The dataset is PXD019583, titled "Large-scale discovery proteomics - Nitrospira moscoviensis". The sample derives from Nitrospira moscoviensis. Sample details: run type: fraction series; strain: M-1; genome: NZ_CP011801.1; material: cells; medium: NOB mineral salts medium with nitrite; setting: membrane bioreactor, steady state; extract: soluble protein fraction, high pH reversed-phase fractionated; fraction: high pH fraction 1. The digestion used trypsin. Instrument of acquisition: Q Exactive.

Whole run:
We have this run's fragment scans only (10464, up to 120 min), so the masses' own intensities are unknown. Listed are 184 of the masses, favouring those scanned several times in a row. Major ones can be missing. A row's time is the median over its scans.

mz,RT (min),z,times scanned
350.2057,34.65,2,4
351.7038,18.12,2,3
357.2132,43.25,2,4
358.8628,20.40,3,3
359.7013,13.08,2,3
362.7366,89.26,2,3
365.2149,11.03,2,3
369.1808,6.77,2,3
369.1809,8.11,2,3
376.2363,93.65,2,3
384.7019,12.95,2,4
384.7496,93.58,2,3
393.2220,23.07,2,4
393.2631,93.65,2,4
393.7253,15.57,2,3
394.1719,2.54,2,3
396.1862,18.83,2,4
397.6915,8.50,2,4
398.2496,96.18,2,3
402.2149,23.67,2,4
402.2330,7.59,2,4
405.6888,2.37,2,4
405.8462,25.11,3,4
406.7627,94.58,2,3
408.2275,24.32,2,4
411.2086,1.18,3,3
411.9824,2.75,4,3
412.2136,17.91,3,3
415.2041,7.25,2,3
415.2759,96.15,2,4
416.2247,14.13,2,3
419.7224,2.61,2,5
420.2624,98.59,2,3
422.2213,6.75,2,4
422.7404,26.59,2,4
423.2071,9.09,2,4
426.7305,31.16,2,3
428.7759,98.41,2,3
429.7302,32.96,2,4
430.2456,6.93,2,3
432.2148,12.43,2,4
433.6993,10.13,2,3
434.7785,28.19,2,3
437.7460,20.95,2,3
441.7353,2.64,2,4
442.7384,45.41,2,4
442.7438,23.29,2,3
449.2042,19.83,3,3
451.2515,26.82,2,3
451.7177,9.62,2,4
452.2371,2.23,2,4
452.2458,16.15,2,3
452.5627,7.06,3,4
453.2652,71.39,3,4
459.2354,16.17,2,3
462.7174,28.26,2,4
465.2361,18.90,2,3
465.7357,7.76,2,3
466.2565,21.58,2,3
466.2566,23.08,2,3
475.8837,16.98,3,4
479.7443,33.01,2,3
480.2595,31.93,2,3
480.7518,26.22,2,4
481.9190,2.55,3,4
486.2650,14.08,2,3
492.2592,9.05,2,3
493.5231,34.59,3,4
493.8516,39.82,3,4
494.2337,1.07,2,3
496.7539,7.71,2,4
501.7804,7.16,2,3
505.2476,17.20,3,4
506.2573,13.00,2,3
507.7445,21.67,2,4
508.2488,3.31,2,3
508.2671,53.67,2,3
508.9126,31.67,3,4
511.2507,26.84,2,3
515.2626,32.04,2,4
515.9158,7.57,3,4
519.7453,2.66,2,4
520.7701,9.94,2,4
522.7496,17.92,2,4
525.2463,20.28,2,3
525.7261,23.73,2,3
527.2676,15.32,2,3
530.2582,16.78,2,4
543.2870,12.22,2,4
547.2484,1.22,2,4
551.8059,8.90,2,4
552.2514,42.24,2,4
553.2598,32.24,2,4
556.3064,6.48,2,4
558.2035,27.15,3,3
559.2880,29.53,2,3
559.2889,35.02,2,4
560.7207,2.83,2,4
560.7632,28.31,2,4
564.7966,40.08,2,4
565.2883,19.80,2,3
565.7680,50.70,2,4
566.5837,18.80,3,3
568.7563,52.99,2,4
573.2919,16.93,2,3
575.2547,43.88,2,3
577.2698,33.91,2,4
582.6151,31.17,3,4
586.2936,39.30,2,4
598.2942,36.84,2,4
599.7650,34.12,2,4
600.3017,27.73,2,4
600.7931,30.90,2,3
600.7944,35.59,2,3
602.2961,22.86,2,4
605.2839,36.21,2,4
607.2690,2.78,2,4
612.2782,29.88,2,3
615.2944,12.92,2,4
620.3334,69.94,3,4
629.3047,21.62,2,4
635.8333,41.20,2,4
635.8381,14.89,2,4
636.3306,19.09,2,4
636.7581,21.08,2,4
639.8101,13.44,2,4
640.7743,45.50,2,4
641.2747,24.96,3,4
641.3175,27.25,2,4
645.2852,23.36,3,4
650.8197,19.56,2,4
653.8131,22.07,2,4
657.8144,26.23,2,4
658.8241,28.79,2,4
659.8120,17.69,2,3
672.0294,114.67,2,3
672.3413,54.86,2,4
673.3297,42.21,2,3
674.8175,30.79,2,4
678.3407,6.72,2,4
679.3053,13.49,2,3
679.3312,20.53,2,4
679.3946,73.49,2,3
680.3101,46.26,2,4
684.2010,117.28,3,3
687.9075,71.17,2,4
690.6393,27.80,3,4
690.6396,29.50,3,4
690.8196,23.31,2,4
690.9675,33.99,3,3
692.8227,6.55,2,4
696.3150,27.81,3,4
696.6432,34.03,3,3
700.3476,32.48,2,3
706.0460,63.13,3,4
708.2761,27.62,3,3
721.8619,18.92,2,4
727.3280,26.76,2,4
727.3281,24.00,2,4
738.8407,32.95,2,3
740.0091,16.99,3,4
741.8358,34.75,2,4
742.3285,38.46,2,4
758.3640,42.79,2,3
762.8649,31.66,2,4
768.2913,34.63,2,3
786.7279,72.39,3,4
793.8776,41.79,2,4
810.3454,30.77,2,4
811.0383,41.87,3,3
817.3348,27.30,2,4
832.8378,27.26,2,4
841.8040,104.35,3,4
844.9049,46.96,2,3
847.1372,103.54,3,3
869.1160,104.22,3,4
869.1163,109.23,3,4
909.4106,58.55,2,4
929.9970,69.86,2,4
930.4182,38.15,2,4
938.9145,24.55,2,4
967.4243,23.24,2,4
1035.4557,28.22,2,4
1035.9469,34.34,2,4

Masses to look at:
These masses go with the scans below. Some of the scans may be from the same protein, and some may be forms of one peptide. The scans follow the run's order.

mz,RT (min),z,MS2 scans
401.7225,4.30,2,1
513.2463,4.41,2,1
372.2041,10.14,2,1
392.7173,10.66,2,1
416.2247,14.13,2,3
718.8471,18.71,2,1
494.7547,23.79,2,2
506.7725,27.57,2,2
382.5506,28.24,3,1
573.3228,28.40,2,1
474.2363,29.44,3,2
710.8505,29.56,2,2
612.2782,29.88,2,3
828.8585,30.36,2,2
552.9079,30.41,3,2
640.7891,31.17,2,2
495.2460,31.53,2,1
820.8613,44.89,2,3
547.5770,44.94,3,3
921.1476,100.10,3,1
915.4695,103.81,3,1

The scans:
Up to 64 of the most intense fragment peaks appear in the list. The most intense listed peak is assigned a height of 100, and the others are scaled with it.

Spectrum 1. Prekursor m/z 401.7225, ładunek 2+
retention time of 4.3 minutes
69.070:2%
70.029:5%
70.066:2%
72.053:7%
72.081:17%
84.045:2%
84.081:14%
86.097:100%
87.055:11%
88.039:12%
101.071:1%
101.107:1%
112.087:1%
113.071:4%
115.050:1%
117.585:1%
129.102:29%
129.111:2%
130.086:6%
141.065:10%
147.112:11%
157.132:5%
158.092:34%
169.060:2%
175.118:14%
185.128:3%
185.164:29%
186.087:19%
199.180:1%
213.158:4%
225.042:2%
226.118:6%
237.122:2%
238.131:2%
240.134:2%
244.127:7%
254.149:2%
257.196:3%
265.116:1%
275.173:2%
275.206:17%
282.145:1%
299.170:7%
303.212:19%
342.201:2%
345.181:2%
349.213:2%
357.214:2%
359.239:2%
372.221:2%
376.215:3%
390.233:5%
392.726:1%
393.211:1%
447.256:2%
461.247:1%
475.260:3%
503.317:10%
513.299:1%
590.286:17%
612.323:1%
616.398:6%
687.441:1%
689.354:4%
Annotation: y_1 +R (175.118) | y_4 +TNA (461.247) | y_5 +E (590.286) | y_6 +V (689.354) | y_6^2 (345.181) | b_2 +IV (213.158) | b_3 +E (342.201) | y_1-17 (158.092) | a_2 (185.164) | precursor-17^2 (393.211) | imm V (72.081) | imm E-18 (84.045) | imm L/I (86.097) | imm N (87.055) | imm R-17 (112.087) | imm R (129.111)
Rank 1: IVETNAR
ID confidence: 0.70
Looks chimeric with: NAILDKK, charge 2, m/z 401.24; its peaks: y_1 (147.112) | b_2 (186.087) | y_2 (275.206) | b_3 (299.170) | y_3 (390.233) | y_4 (503.317) | y_5 (616.398) | y_6 (687.441)

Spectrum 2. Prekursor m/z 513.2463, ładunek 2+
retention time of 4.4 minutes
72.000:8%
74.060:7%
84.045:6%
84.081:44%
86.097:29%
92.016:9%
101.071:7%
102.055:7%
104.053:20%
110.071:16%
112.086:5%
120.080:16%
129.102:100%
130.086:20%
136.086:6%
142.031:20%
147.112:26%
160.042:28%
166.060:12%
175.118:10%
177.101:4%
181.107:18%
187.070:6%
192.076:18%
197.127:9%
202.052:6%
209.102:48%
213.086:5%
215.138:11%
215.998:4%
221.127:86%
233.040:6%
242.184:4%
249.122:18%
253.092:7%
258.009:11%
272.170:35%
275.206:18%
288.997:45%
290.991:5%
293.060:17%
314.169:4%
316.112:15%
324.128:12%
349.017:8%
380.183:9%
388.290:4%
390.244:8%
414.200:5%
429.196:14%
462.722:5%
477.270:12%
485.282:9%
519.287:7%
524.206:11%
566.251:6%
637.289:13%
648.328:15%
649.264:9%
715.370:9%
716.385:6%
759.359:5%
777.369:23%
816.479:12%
Annotation: y_1 +K (147.112) | y_3 +SR (390.244) | y_4 +E (519.287) | y_5 +E (648.328) | y_6 +E (777.369) | y_7^2 +F (462.722) | b_2 +TF (249.122) | y_1-18 (129.102) | y_1-17 (130.086) | y_6-18 (759.359) | y_6-18^2 (380.183) | a_1 (74.060) | a_2 (221.127) | imm E-18 (84.045) | imm K-17 (84.081) | imm E (102.055) | imm R-17 (112.086) | imm F (120.080)
Rank 1: TFEEESRK
ID confidence: 0.99
Looks chimeric with: AHDAELIKK, charge 2, m/z 512.79; its peaks: b_2 (209.102) | y_2 (275.206) | b_3 (324.128) | y_3 (388.290) | b_5 (524.206) | b_6 (637.289) | y_7 (816.479)

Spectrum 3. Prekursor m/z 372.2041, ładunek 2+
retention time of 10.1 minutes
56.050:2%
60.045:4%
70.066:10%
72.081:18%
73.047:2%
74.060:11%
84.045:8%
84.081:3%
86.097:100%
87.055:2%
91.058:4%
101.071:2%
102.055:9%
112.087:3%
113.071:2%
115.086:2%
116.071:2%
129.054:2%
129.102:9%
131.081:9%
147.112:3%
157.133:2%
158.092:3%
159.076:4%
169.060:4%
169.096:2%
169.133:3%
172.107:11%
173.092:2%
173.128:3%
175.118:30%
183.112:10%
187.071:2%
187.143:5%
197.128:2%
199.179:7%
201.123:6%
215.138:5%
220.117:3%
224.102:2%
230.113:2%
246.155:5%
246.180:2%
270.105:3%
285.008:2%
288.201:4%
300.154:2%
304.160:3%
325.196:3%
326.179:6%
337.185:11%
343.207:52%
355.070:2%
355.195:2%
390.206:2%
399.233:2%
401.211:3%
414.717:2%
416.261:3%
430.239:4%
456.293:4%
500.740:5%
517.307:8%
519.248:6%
Annotation: y_1 +R (175.118) | y_2 +A (246.155) | y_3 +P (343.207) | y_4 +L (456.293) | b_2 +EG (187.071) | y_1-17 (158.092) | y_3-18 (325.196) | y_3-17 (326.179) | b_2-18 (169.060) | b_3-18 (270.105) | a_1 (102.055) | a_2 (159.076) | int. PA (169.096) | int. TL-28 (187.143) | int. TL-18 (197.128) | int. TL (215.138) | imm P (70.066) | imm T (74.060) | imm E-18 (84.045) | imm L/I (86.097) | imm R-17 (112.087)
Rank 1: EGTLPAR
ID confidence: 0.99

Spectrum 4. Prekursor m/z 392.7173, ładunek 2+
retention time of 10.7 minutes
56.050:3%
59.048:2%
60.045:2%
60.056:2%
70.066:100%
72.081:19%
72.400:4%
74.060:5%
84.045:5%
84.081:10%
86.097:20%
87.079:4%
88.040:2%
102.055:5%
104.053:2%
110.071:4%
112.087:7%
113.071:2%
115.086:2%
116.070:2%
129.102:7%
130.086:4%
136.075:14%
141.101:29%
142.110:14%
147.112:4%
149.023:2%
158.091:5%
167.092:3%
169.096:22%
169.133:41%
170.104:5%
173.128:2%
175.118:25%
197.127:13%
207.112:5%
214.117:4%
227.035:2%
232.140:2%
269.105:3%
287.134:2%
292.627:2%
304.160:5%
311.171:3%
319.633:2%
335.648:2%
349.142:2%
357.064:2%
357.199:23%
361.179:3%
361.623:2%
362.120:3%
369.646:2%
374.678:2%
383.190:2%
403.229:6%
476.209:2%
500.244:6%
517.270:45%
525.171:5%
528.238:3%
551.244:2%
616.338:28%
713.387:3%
Annotation: y_1 +R (175.118) | y_2 +E (304.160) | y_3 +V (403.229) | y_4 +N (517.270) | y_5 +V (616.338) | y_6 +P (713.387) | y_6^2 (357.199) | b_2 +AP (169.096) | y_1-17 (158.091) | y_2-17 (287.134) | y_4-17 (500.244) | a_2 (141.101) | int. PV-28 (169.133) | int. PV (197.127) | int. VN (214.117) | int. PVN (311.171) | imm P (70.066) | imm V (72.081) | imm E-18 (84.045) | imm E (102.055) | imm R-17 (112.087)
Rank 1: APVNVER
ID confidence: 0.99

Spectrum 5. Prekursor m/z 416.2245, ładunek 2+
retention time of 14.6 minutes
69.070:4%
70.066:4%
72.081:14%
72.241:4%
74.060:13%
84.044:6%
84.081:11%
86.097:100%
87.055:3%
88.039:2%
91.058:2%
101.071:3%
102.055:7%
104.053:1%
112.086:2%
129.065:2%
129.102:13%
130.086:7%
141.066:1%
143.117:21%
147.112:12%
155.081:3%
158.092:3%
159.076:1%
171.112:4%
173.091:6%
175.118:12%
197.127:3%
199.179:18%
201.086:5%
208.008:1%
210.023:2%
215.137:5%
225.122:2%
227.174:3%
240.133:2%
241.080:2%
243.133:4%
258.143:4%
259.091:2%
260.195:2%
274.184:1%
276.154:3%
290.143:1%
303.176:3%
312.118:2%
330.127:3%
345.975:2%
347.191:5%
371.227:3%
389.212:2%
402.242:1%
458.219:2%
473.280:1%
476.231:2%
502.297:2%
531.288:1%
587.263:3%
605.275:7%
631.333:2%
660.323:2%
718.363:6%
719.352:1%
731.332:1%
Annotation: y_1 +K (147.112) | y_2 +E (276.154) | y_3 +A (347.191) | y_4 +E (476.231) | y_5 +E (605.275) | y_6 +L (718.363) | b_2 +IL (227.174) | y_1-18 (129.102) | y_1-17 (130.086) | y_2-18 (258.143) | y_4-18 (458.219) | y_5-18 (587.263) | a_2 (199.179) | int. EA-28 (173.091) | int. EA (201.086) | int. LE-28 (215.137) | int. LE-18 (225.122) | int. EE-18 (241.080) | int. LE (243.133) | int. EE (259.091) | int. EEA-18 (312.118) | int. EEA (330.127) | imm E-18 (84.044) | imm K-17 (84.081) | imm L/I (86.097) | imm E (102.055)
Rank 1: ILEEAEK
ID confidence: 0.95

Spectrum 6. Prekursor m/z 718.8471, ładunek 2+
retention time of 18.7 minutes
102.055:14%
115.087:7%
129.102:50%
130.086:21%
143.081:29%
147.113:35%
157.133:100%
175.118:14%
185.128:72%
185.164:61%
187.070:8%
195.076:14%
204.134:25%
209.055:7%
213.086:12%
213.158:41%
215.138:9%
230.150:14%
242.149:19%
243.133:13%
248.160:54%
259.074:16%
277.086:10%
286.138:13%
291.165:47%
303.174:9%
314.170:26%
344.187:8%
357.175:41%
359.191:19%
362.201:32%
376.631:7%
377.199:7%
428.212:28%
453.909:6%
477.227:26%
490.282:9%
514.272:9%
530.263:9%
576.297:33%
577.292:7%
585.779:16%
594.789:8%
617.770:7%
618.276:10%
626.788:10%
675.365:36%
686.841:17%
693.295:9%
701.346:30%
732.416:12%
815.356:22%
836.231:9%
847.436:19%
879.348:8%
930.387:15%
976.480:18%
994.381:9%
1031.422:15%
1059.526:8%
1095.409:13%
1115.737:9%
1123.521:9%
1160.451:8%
Annotation: y_1 +K (147.113) | y_2 +T (248.160) | y_3 +E (377.199) | y_4 +L (490.282) | y_6 +NK (732.416) | y_7 +D (847.436) | y_8 +E (976.480) | y_9 +M(+15.99) (1123.521) | y_10^2 +E (626.788) | b_2 +AL (185.128) | b_3 +E (314.170) | y_1-18 (129.102) | y_1-17 (130.086) | y_2-18 (230.150) | y_3-18 (359.191) | y_9-64 (1059.526) | y_10-64^2 (594.789) | y_10-18^2 (617.770) | y_10-17^2 (618.276) | b_8-17 (930.387) | a_2 (157.133) | precursor-64^2 (686.841) | imm E (102.055)
Rank 1: ALEM(+15.99)EDNKLETK
ID confidence: 0.99

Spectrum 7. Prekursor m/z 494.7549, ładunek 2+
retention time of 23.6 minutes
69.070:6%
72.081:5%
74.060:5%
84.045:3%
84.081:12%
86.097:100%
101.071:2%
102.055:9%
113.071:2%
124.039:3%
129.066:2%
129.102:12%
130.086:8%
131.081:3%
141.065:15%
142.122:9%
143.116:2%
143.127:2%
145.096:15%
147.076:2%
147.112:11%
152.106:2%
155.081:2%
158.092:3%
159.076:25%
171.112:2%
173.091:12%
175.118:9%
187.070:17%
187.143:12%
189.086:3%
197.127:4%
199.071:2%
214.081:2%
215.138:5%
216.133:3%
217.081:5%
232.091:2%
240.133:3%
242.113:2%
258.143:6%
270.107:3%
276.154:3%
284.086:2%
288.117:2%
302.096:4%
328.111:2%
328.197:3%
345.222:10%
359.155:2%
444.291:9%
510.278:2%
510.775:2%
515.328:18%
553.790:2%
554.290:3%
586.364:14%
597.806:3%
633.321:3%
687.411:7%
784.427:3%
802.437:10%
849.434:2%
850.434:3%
Annotation: y_1 +R (175.118) | y_3 +GL (345.222) | y_4 +V (444.291) | y_5 +A (515.328) | y_6 +A (586.364) | y_7 +T (687.411) | y_8 +D (802.437) | b_2 +GE (187.070) | b_3 +D (302.096) | y_1-17 (158.092) | y_3-17 (328.197) | y_8-18 (784.427) | b_3-18 (284.086) | a_2 (159.076) | int. AV-28 (143.116) | int. TA-28 (145.096) | int. TA-18 (155.081) | int. AV (171.112) | int. TA (173.091) | int. DT-28 (189.086) | int. DT-18 (199.071) | int. DT (217.081) | int. DTA-18 (270.107) | int. DTA (288.117) | int. DTAA (359.155) | imm V (72.081) | imm T (74.060) | imm E-18 (84.045) | imm L/I (86.097) | imm E (102.055)
Rank 1: GEDTAAVGLR
ID confidence: 0.99

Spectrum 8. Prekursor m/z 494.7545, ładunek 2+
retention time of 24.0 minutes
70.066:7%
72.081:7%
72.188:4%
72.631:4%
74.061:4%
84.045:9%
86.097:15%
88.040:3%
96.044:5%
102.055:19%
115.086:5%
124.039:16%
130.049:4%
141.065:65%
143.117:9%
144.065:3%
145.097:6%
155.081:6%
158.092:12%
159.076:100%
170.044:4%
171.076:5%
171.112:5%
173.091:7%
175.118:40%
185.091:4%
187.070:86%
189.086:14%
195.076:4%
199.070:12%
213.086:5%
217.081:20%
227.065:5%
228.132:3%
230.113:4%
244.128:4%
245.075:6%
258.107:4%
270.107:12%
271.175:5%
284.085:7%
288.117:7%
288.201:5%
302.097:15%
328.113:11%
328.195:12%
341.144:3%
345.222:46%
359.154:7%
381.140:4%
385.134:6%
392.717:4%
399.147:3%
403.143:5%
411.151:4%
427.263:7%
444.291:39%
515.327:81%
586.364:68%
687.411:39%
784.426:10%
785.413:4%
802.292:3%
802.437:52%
Same precursor as scan 7 and at about the same time. Shared peaks include that scan's b_3, y_1, y_3, y_4, y_5, y_6, y_7 and y_8.
Annotation: y_1 +R (175.118) | y_2 +L (288.201) | y_3 +G (345.222) | y_4 +V (444.291) | y_5 +A (515.327) | y_6 +A (586.364) | y_7 +T (687.411) | y_8 +D (802.437) | b_2 +GE (187.070) | b_3 +D (302.097) | b_4 +T (403.143) | y_1-17 (158.092) | y_2-17 (271.175) | y_3-17 (328.195) | y_4-17 (427.263) | y_8-18 (784.426) | y_8-17 (785.413) | y_8-18^2 (392.717) | b_3-18 (284.085) | b_4-18 (385.134) | a_2 (159.076) | int. AV-28 (143.117) | int. TA-28 (145.097) | int. TA-18 (155.081) | int. AV (171.112) | int. TA (173.091) | int. DT-28 (189.086) | int. DT-18 (199.070) | int. DT (217.081) | int. ED-18 (227.065) | int. AVG (228.132) | int. TAA (244.128) | int. ED (245.075) | int. DTA-18 (270.107) | int. DTA (288.117) | int. DTAA (359.154) | imm V (72.081) | imm T (74.061) | imm E-18 (84.045) | imm L/I (86.097) | imm D (88.040) | imm E (102.055)
Rank 1: GEDTAAVGLR
ID confidence: 0.99

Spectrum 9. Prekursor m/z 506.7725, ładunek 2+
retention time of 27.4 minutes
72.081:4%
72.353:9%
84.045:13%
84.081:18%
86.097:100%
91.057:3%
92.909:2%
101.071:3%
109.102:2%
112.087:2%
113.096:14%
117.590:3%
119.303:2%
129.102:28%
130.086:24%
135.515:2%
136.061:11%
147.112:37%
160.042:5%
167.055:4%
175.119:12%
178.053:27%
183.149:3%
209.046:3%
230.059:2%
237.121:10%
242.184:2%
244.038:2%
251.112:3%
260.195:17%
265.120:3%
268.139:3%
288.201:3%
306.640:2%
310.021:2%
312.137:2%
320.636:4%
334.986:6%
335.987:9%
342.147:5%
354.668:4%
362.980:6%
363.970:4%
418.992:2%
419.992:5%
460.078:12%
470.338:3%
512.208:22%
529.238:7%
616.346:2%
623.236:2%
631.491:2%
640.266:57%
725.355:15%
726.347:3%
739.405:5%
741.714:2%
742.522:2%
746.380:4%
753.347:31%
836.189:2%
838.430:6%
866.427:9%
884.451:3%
Annotation: y_1 +K (147.112) | y_2 +L (260.195) | b_2 +(-17.03)-QR (268.139) | b_4 +ED (512.208) | b_5 +Q (640.266) | b_5^2 (320.636) | b_6 +I (753.347) | b_7 +L (866.427) | y_1-18 (129.102) | y_1-17 (130.086) | y_2-18 (242.184) | b_2-17 (251.112) | b_5-17 (623.236) | a_1 (84.045) | a_6 (725.355) | imm K-17 (84.081) | imm L/I (86.097) | imm Q (101.071) | imm R-17 (112.087)
Rank 1: (-17.03)-QREDQILK
ID confidence: 0.95

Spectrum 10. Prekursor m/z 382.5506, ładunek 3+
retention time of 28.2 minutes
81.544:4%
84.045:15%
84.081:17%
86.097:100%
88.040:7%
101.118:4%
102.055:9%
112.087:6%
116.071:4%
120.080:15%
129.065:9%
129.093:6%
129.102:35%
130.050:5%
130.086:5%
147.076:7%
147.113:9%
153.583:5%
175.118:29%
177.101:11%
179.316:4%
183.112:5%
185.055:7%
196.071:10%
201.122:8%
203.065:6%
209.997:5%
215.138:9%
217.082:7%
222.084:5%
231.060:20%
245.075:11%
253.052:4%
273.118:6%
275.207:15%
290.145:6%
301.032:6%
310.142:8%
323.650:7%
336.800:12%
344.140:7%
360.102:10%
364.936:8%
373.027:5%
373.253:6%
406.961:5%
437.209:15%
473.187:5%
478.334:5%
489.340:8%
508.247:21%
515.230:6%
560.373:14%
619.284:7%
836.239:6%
Annotation: y_1 +K (147.113) | y_2 +K (275.207) | y_4 +TI (489.340) | y_5 +A (560.373) | b_3 +LDD (344.140) | b_4 +E (473.187) | y_1-18 (129.102) | y_1-17 (130.086) | a_2 (201.122) | int. DDE (360.102) | imm E-18 (84.045) | imm K-17 (84.081) | imm L/I (86.097) | imm D (88.040) | imm E (102.055)
Rank 1: LDDEIATIKK
ID confidence: 0.99

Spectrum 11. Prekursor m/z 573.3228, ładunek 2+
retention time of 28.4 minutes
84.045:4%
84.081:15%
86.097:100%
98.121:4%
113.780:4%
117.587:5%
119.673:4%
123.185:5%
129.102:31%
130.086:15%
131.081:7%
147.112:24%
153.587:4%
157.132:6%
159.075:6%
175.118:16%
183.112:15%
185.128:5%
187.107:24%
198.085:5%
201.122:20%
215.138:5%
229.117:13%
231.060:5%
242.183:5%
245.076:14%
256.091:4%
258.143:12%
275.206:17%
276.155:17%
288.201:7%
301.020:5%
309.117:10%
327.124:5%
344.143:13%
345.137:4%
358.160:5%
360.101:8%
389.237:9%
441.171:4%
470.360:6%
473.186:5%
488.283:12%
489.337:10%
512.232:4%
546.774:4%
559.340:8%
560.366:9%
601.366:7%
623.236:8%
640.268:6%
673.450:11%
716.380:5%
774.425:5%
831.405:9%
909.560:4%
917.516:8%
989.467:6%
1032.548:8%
Same neutral mass as scan 10, in a different charge state and at about the same time. Recurring here: scan 10's b_3, b_4, y_1, y_2, y_4 and y_5.
Annotation: y_1 +K (147.112) | y_2 +K (275.206) | y_4 +TI (489.337) | y_5 +A (560.366) | y_6 +I (673.450) | y_8 +DE (917.516) | y_9 +D (1032.548) | b_2 +LD (229.117) | b_3 +D (344.143) | b_4 +E (473.186) | y_1-18 (129.102) | y_1-17 (130.086) | a_2 (201.122) | int. IA-28 (157.132) | int. IA (185.128) | int. TI (215.138) | int. DD (231.060) | int. IK (242.183) | int. DE (245.076) | int. DEI (358.160) | int. DDE (360.101) | imm E-18 (84.045) | imm K-17 (84.081) | imm L/I (86.097)
Rank 1: LDDEIATIKK
ID confidence: 0.99

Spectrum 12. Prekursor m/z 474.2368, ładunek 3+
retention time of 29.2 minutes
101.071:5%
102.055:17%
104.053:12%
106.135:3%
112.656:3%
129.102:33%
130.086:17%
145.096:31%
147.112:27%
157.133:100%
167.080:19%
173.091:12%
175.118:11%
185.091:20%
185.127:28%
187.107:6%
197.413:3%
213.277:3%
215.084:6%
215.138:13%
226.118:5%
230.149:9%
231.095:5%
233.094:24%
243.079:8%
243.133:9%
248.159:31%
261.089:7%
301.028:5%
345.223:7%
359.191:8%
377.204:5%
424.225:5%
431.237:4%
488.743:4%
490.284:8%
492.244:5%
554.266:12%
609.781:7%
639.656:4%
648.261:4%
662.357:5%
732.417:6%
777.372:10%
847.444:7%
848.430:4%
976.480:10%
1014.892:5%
Against scan 6, this peptide measures about 15.99 Da lighter. The peaks in common include scan 6's b_2, y_1, y_2, y_3, y_4, y_6, y_7 and y_8.
Annotation: y_1 +K (147.112) | y_2 +T (248.159) | y_3 +E (377.204) | y_4 +L (490.284) | y_6 +NK (732.417) | y_7 +D (847.444) | y_7^2 (424.225) | y_8 +E (976.480) | y_8^2 (488.743) | y_9^2 +M (554.266) | b_2 +AL (185.127) | y_1-18 (129.102) | y_1-17 (130.086) | y_2-18 (230.149) | y_3-18 (359.191) | y_10-18^2 (609.781) | a_2 (157.133) | int. LE-28 (215.138) | int. ET (231.095) | int. EM-28 (233.094) | int. EM-18 (243.079) | int. LE (243.133) | int. EM (261.089) | imm E (102.055) | imm M (104.053)
Rank 1: ALEMEDNKLETK
ID confidence: 0.99

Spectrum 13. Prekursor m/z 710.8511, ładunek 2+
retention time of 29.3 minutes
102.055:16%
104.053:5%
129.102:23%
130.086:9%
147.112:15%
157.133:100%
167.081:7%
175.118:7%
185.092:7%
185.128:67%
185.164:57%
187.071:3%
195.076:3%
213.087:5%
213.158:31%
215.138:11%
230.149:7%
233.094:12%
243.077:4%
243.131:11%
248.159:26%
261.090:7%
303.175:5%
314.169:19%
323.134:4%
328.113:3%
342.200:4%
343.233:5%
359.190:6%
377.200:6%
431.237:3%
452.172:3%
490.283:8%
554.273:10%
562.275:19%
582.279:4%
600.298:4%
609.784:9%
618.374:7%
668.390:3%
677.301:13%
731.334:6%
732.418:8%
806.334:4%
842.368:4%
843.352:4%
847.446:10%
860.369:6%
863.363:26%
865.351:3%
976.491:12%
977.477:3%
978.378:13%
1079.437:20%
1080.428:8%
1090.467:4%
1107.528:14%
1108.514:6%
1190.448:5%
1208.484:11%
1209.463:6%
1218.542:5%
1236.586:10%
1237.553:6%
The same neutral mass as scan 12, at another charge and at about the same time. Recurring here: that scan's y_1, y_2, y_3, y_4, y_6, y_7, y_8 and y_9^2.
Annotation: y_1 +K (147.112) | y_2 +T (248.159) | y_3 +E (377.200) | y_4 +L (490.283) | y_5 +K (618.374) | y_6 +N (732.418) | y_7 +D (847.446) | y_8 +E (976.491) | y_9 +M (1107.528) | y_9^2 (554.273) | y_10 +E (1236.586) | b_2 +AL (185.128) | b_3 +E (314.169) | y_1-18 (129.102) | y_1-17 (130.086) | y_2-18 (230.149) | y_3-18 (359.190) | y_10-18 (1218.542) | y_10-18^2 (609.784) | a_2 (157.133) | int. LE-28 (215.138) | int. EM-28 (233.094) | int. EM-18 (243.077) | int. LE (243.131) | int. EM (261.090) | imm E (102.055) | imm M (104.053)
Rank 1: ALEMEDNKLETK
ID confidence: 0.99
Looks chimeric with: VLETDGEDMQQR, charge 2, m/z 710.82; its peaks: y_1 (175.118) | b_2 (213.158) | y_2 (303.175) | b_3 (342.200) | y_3 (431.237) | y_4 (562.275) | y_5 (677.301) | y_7 (863.363) | y_9 (1079.437) | y_10 (1208.484)

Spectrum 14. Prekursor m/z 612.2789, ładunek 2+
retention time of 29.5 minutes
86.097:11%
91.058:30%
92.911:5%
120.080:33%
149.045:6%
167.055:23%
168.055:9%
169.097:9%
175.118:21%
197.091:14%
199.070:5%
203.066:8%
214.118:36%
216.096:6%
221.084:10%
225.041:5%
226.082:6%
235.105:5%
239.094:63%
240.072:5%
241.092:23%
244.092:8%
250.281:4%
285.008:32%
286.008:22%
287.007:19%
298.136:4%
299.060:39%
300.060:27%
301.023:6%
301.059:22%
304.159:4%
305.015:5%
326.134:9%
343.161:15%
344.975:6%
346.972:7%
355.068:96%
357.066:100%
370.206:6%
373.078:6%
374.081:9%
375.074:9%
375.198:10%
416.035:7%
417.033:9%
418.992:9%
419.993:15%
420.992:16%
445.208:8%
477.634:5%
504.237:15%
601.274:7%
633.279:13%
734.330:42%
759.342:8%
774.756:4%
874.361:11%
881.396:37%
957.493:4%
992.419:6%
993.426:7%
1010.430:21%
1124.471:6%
Annotation: y_1 +R (175.118) | y_2 +E (304.159) | y_3 +A (375.198) | y_4 +E (504.237) | y_5 +E (633.279) | y_6 +T (734.330) | y_7 +F (881.396) | y_8 +E (1010.430) | y_9 +N (1124.471) | b_2 +VN (214.118) | b_3 +E (343.161) | y_8-18 (992.419) | y_8-17 (993.426) | b_2-17 (197.091) | b_3-17 (326.134) | imm F (120.080)
Rank 1: VNEFTEEAER
ID confidence: 0.99

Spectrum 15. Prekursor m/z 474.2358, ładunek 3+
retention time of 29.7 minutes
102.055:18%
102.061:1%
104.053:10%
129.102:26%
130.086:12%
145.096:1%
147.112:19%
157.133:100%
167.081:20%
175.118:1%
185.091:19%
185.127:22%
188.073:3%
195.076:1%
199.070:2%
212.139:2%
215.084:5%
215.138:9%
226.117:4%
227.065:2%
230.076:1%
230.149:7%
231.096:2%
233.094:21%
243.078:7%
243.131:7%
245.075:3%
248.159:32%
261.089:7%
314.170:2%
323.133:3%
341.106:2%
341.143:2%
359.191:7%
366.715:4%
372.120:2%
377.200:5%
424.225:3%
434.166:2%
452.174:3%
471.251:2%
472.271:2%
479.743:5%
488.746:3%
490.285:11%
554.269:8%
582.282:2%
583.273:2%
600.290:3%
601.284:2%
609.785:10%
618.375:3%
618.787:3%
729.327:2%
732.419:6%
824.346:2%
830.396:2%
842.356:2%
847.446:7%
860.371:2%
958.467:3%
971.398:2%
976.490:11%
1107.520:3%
The same neutral mass as scan 13, in a different charge state and at about the same time. Recurring here: that scan's y_3, y_4, y_5, y_6, y_7, y_8, y_9 and y_9^2.
Annotation: y_1 +K (147.112) | y_2 +T (248.159) | y_3 +E (377.200) | y_4 +L (490.285) | y_5 +K (618.375) | y_6 +N (732.419) | y_6^2 (366.715) | y_7 +D (847.446) | y_7^2 (424.225) | y_8 +E (976.490) | y_8^2 (488.746) | y_9 +M (1107.520) | y_9^2 (554.269) | y_10^2 +E (618.787) | b_2 +AL (185.127) | b_3 +E (314.170) | y_1-18 (129.102) | y_1-17 (130.086) | y_2-18 (230.149) | y_3-18 (359.191) | y_4-18 (472.271) | y_8-18 (958.467) | y_8-18^2 (479.743) | y_10-18^2 (609.785) | a_2 (157.133) | int. LE-28 (215.138) | int. ED-18 (227.065) | int. DN (230.076) | int. ET (231.096) | int. EM-28 (233.094) | int. EM-18 (243.078) | int. LE (243.131) | int. ED (245.075) | int. EM (261.089) | int. DNKL (471.251) | imm E (102.055) | imm M (104.053)
Rank 1: ALEMEDNKLETK
ID confidence: 0.99

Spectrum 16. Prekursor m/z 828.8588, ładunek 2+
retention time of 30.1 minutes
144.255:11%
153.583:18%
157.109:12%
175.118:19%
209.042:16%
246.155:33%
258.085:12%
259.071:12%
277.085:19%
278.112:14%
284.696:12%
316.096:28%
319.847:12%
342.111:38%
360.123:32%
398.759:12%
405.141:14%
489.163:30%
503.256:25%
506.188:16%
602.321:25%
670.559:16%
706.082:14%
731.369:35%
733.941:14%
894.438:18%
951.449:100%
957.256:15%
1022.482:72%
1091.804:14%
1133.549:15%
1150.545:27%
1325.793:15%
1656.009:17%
Annotation: y_1 +R (175.118) | y_2 +A (246.155) | y_4 +QE (503.256) | y_5 +V (602.321) | y_6 +E (731.369) | y_8 +GY (951.449) | y_9 +A (1022.482) | y_10 +Q (1150.545) | y_1-18 (157.109) | b_3-18 (360.123) | b_4-18 (489.163) | int. M(+15.99)E (277.085) | int. M(+15.99)EQ (405.141) | int. TM(+15.99)EQ (506.188)
Rank 1: ETM(+15.99)EQAGYEVQEAR
ID confidence: 0.98

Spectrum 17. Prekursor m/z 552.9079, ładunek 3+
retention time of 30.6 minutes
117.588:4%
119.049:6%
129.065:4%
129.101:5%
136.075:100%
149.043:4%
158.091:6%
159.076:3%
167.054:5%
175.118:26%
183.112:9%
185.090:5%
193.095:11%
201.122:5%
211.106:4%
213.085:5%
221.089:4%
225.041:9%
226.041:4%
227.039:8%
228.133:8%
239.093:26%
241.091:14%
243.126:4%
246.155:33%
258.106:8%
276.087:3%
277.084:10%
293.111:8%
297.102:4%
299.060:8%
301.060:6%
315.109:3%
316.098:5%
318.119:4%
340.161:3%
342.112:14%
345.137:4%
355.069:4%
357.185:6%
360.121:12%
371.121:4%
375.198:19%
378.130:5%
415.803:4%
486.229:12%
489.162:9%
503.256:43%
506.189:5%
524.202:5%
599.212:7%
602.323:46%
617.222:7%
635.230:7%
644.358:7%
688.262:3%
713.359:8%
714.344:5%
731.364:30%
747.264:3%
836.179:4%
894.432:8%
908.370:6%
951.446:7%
Same neutral mass as scan 16, in a different charge state and at about the same time. The peaks in common include scan 16's y_1, y_2, y_4, y_5, y_6 and y_8.
Annotation: y_1 +R (175.118) | y_2 +A (246.155) | y_3 +E (375.198) | y_4 +Q (503.256) | y_5 +V (602.323) | y_6 +E (731.364) | y_7 +Y (894.432) | y_8 +G (951.446) | b_3 +ETM(+15.99) (378.130) | b_5 +EQ (635.230) | y_1-17 (158.091) | y_3-18 (357.185) | y_4-17 (486.229) | y_4-18^2 (243.126) | y_6-18 (713.359) | y_6-17 (714.344) | b_2-18 (213.085) | b_3-18 (360.121) | b_4-18 (489.162) | b_5-18 (617.222) | b_6-18 (688.262) | int. AG (129.065) | int. GY-28 (193.095) | int. GY (221.089) | int. VQ (228.133) | int. EQ (258.106) | int. M(+15.99)E (277.084) | int. YE (293.111) | int. TM(+15.99)EQ (506.189) | imm Y (136.075)
Rank 1: ETM(+15.99)EQAGYEVQEAR
ID confidence: 0.99

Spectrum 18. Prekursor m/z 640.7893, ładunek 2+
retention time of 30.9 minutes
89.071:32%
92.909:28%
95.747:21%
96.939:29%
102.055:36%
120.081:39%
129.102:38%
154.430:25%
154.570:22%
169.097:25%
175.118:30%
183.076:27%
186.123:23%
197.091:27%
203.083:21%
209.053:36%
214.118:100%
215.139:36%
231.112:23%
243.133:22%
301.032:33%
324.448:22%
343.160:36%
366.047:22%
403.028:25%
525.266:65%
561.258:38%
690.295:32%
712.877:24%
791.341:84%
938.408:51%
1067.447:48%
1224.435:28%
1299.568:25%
Annotation: y_1 +R (175.118) | y_4 +E(+57.02)AE (561.258) | y_5 +E (690.295) | y_6 +T (791.341) | y_7 +F (938.408) | y_8 +E (1067.447) | b_2 +VN (214.118) | b_3 +E (343.160) | b_2-17 (197.091) | a_2 (186.123) | imm E (102.055) | imm F (120.081)
Rank 1: VNEFTEE(+57.02)AER
ID confidence: 0.35
Competing matches: VNEFTEEAE(+57.02)R (0.35)

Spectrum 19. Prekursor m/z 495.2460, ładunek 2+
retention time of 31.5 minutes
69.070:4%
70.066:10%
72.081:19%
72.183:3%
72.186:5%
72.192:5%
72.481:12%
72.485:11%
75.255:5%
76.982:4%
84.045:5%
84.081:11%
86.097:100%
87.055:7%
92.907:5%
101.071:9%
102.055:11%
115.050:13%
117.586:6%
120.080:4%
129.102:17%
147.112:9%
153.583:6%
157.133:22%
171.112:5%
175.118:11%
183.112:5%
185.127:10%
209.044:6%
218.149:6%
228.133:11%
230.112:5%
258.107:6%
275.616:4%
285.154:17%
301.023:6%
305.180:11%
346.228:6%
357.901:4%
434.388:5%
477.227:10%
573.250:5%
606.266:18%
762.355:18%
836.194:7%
Annotation: y_1 +K (147.112) | y_2 +A (218.149) | y_3 +S (305.180) | y_5 +GD (477.227) | y_6 +E (606.266) | y_8 +GV (762.355) | b_1 +(+43.01)-A (115.050) | b_2 +I (228.133) | b_3 +G (285.154) | y_1-18 (129.102) | y_5-18^2 (230.112) | a_1 (87.055) | int. IG (171.112) | imm V (72.081) | imm E-18 (84.045) | imm K-17 (84.081) | imm L/I (86.097) | imm E (102.055)
Rank 1: (+43.01)-AIGVEGDSAK
ID confidence: 0.85

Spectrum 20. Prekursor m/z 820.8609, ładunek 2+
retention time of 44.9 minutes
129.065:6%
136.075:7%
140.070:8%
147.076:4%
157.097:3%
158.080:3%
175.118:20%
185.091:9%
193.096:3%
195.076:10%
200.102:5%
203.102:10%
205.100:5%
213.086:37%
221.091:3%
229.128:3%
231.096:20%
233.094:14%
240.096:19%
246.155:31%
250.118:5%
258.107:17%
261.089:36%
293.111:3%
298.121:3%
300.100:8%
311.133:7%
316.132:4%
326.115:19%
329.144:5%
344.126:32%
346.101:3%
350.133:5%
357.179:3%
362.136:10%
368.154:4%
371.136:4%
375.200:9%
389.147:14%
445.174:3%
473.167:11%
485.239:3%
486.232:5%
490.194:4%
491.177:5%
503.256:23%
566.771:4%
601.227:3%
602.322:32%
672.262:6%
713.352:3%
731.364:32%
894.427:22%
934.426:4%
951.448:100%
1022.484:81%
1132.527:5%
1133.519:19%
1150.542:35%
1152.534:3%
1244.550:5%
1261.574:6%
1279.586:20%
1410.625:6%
Against scan 17, the neutral mass is about 15.99 Da lighter. Shared peaks include scan 17's y_1, y_2, y_3, y_4, y_5, y_6, y_7 and y_8. Shifted by that mass: that scan's b_3 to 362.136.
Annotation: y_1 +R (175.118) | y_2 +A (246.155) | y_3 +E (375.200) | y_4 +Q (503.256) | y_5 +V (602.322) | y_6 +E (731.364) | y_7 +Y (894.427) | y_8 +G (951.448) | y_9 +A (1022.484) | y_10 +Q (1150.542) | y_11 +E (1279.586) | y_12 +M (1410.625) | b_2 +ET (231.096) | b_3 +M (362.136) | b_4 +E (491.177) | y_2-17 (229.128) | y_4-18 (485.239) | y_4-17 (486.232) | y_6-18 (713.352) | y_8-17 (934.426) | y_10-18 (1132.527) | y_10-17 (1133.519) | y_10-18^2 (566.771) | y_11-18 (1261.574) | b_2-18 (213.086) | b_3-18 (344.126) | b_4-18 (473.167) | b_5-18 (601.227) | b_6-18 (672.262) | a_2 (203.102) | int. AG (129.065) | int. GY-28 (193.096) | int. QA (200.102) | int. TM-28 (205.100) | int. GY (221.091) | int. TM (233.094) | int. EQ-18 (240.096) | int. EQ (258.107) | int. ME (261.089) | int. YE (293.111) | int. EQA-18 (311.133) | int. EQA (329.144) | int. GYE (350.133) | int. MEQ-18 (371.136) | int. MEQ (389.147) | int. TMEQ (490.194) | imm Y (136.075)
Rank 1: ETMEQAGYEVQEAR
ID confidence: 0.99

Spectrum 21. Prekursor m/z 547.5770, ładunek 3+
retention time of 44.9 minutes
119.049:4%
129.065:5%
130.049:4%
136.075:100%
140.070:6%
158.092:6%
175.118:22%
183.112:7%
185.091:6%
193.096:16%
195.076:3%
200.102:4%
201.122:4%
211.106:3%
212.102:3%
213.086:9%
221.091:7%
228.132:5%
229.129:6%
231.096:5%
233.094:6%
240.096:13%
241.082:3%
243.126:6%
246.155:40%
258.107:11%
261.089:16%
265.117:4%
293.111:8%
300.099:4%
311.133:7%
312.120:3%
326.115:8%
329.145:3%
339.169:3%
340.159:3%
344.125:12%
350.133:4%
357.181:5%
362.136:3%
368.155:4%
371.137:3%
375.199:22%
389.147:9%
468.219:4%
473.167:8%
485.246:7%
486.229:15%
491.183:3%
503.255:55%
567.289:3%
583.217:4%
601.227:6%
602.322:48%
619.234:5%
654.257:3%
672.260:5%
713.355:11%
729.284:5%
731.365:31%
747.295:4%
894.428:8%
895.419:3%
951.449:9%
The same neutral mass as scan 20, in a different charge state and at about the same time. The peaks in common include that scan's y_1, y_2, y_3, y_4, y_5, y_6, y_7 and y_8.
Annotation: y_1 +R (175.118) | y_2 +A (246.155) | y_3 +E (375.199) | y_4 +Q (503.255) | y_5 +V (602.322) | y_6 +E (731.365) | y_7 +Y (894.428) | y_8 +G (951.449) | b_2 +ET (231.096) | b_3 +M (362.136) | b_4 +E (491.183) | b_5 +Q (619.234) | b_7 +AG (747.295) | y_1-17 (158.092) | y_2-17 (229.129) | y_4-18 (485.246) | y_4-17 (486.229) | y_4-18^2 (243.126) | y_6-18 (713.355) | b_2-18 (213.086) | b_3-18 (344.125) | b_4-18 (473.167) | b_5-18 (601.227) | b_6-18 (672.260) | b_7-18 (729.284) | int. AG (129.065) | int. GY-28 (193.096) | int. QA (200.102) | int. GY (221.091) | int. VQ (228.132) | int. TM (233.094) | int. EQ-18 (240.096) | int. EQ (258.107) | int. ME (261.089) | int. YE-28 (265.117) | int. YE (293.111) | int. EQA-18 (311.133) | int. EQA (329.145) | int. GYE (350.133) | int. MEQ-18 (371.137) | int. MEQ (389.147) | imm Y (136.075)
Rank 1: ETMEQAGYEVQEAR
ID confidence: 0.99

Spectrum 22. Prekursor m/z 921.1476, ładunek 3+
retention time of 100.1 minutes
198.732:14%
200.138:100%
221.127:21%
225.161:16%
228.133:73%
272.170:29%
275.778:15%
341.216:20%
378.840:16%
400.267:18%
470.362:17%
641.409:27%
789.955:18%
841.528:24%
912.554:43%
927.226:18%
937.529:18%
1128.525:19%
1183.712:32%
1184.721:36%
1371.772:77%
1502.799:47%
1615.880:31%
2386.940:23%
Annotation: y_2 +PR (272.170) | y_3 +K (400.267) | y_6 +GAL (641.409) | y_8 +TV (841.528) | y_9 +A (912.554) | y_12 +GTL (1183.712) | y_14 +GM (1371.772) | y_15 +M (1502.799) | y_16 +L (1615.880) | b_2 +QV (228.133) | b_3 +I (341.216) | b_11-18 (1128.525) | a_2 (200.138) | y_12 iso1 (1184.721)
Rank 1: QVITFDGDGNVLMGMGTLATVGALKPR
ID confidence: 0.90

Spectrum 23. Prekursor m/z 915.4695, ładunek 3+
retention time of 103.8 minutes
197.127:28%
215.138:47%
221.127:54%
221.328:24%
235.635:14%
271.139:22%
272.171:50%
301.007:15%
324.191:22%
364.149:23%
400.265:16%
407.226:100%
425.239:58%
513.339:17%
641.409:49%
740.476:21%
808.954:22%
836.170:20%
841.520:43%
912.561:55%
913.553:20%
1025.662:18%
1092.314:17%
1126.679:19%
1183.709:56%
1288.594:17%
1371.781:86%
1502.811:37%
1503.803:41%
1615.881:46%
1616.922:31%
Relative to scan 22, the neutral mass is about 17.03 Da lighter. The peaks in common include scan 22's y_3, y_6, y_8, y_9, y_12, y_14, y_15 and y_16. Shifted by that mass: that scan's b_3 to 324.191.
Annotation: y_2 +PR (272.171) | y_3 +K (400.265) | y_6 +GAL (641.409) | y_7 +V (740.476) | y_8 +T (841.520) | y_9 +A (912.561) | y_11 +TL (1126.679) | y_12 +G (1183.709) | y_14 +GM (1371.781) | y_15 +M (1502.811) | y_16 +L (1615.881) | b_3 +(-17.03)-QVI (324.191) | b_4 +T (425.239) | b_4-18 (407.226) | int. IT-18 (197.127) | int. IT (215.138) | int. GNV (271.139) | int. TFD (364.149) | y_15 iso1 (1503.803)
Rank 1: (-17.03)-QVITFDGDGNVLMGMGTLATVGALKPR
ID confidence: 0.99

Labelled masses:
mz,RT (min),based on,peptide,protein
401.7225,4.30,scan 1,IVETNAR (uncertain),"Putative RsbT co-antagonist protein rsbRA (A0A0K2GE18), if the peptide is right"
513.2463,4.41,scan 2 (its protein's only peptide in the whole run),TFEEESRK,DUF507 domain-containing protein (A0A0K2GBB8) (rests on one peptide)
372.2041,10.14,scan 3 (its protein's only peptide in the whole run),EGTLPAR,rplQ (rests on one peptide)
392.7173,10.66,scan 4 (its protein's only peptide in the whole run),APVNVER,"Glycosyl transferase, family 2 (A0A0K2GHC9) (rests on one peptide)"
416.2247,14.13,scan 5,ILEEAEK,Putative Ferredoxin-NADP(+) reductase (A0A0K2GCC5)
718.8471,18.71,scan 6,ALEM(+15.99)EDNKLETK,Putative Ferredoxin-NADP(+) reductase (A0A0K2GCC5)
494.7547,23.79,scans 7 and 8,GEDTAAVGLR,Putative Ferredoxin-NADP(+) reductase (A0A0K2GCC5)
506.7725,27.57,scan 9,(-17.03)-QREDQILK,Putative RsbT co-antagonist protein rsbRA (A0A0K2GE18)
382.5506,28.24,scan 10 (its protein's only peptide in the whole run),LDDEIATIKK,HTH HARE-type domain-containing protein (A0A0K2G697) (rests on one peptide)
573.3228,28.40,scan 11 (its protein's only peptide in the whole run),LDDEIATIKK,HTH HARE-type domain-containing protein (A0A0K2G697) (rests on one peptide)
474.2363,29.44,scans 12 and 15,ALEMEDNKLETK,Putative Ferredoxin-NADP(+) reductase (A0A0K2GCC5)
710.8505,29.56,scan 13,ALEMEDNKLETK,Putative Ferredoxin-NADP(+) reductase (A0A0K2GCC5)
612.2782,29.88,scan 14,VNEFTEEAER,comE
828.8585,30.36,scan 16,ETM(+15.99)EQAGYEVQEAR,"Signal transduction response regulator, receiver domain (A0A0K2G7M4)"
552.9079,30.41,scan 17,ETM(+15.99)EQAGYEVQEAR,"Signal transduction response regulator, receiver domain (A0A0K2G7M4)"
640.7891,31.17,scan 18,VNEFTEE(+57.02)AER (only a guess),"comE, if the peptide is right"
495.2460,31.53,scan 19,(+43.01)-AIGVEGDSAK,Putative Ferredoxin-NADP(+) reductase (A0A0K2GCC5)
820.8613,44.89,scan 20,ETMEQAGYEVQEAR,"Signal transduction response regulator, receiver domain (A0A0K2G7M4)"
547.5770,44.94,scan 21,ETMEQAGYEVQEAR,"Signal transduction response regulator, receiver domain (A0A0K2G7M4)"
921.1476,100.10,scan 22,QVITFDGDGNVLMGMGTLATVGALKPR,comE
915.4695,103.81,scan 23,(-17.03)-QVITFDGDGNVLMGMGTLATVGALKPR,comE

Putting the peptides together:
- Scans 5, 6, 7, 8, 12, 13, 15 and 19: 4 peptides of Putative Ferredoxin-NADP(+) reductase (NITMOv2_2087, A0A0K2GCC5). These scans cover residues 111-120, 266-287 and 415-421 of its 450 residues.
- Scans 14, 22 and 23: 2 peptides of Sulfopyruvate decarboxylase, beta subunit (comE, A0A0K2G7V5). These scans cover residues 72-98 and 166-175 of its 192 residues. Scan 18 may belong here too.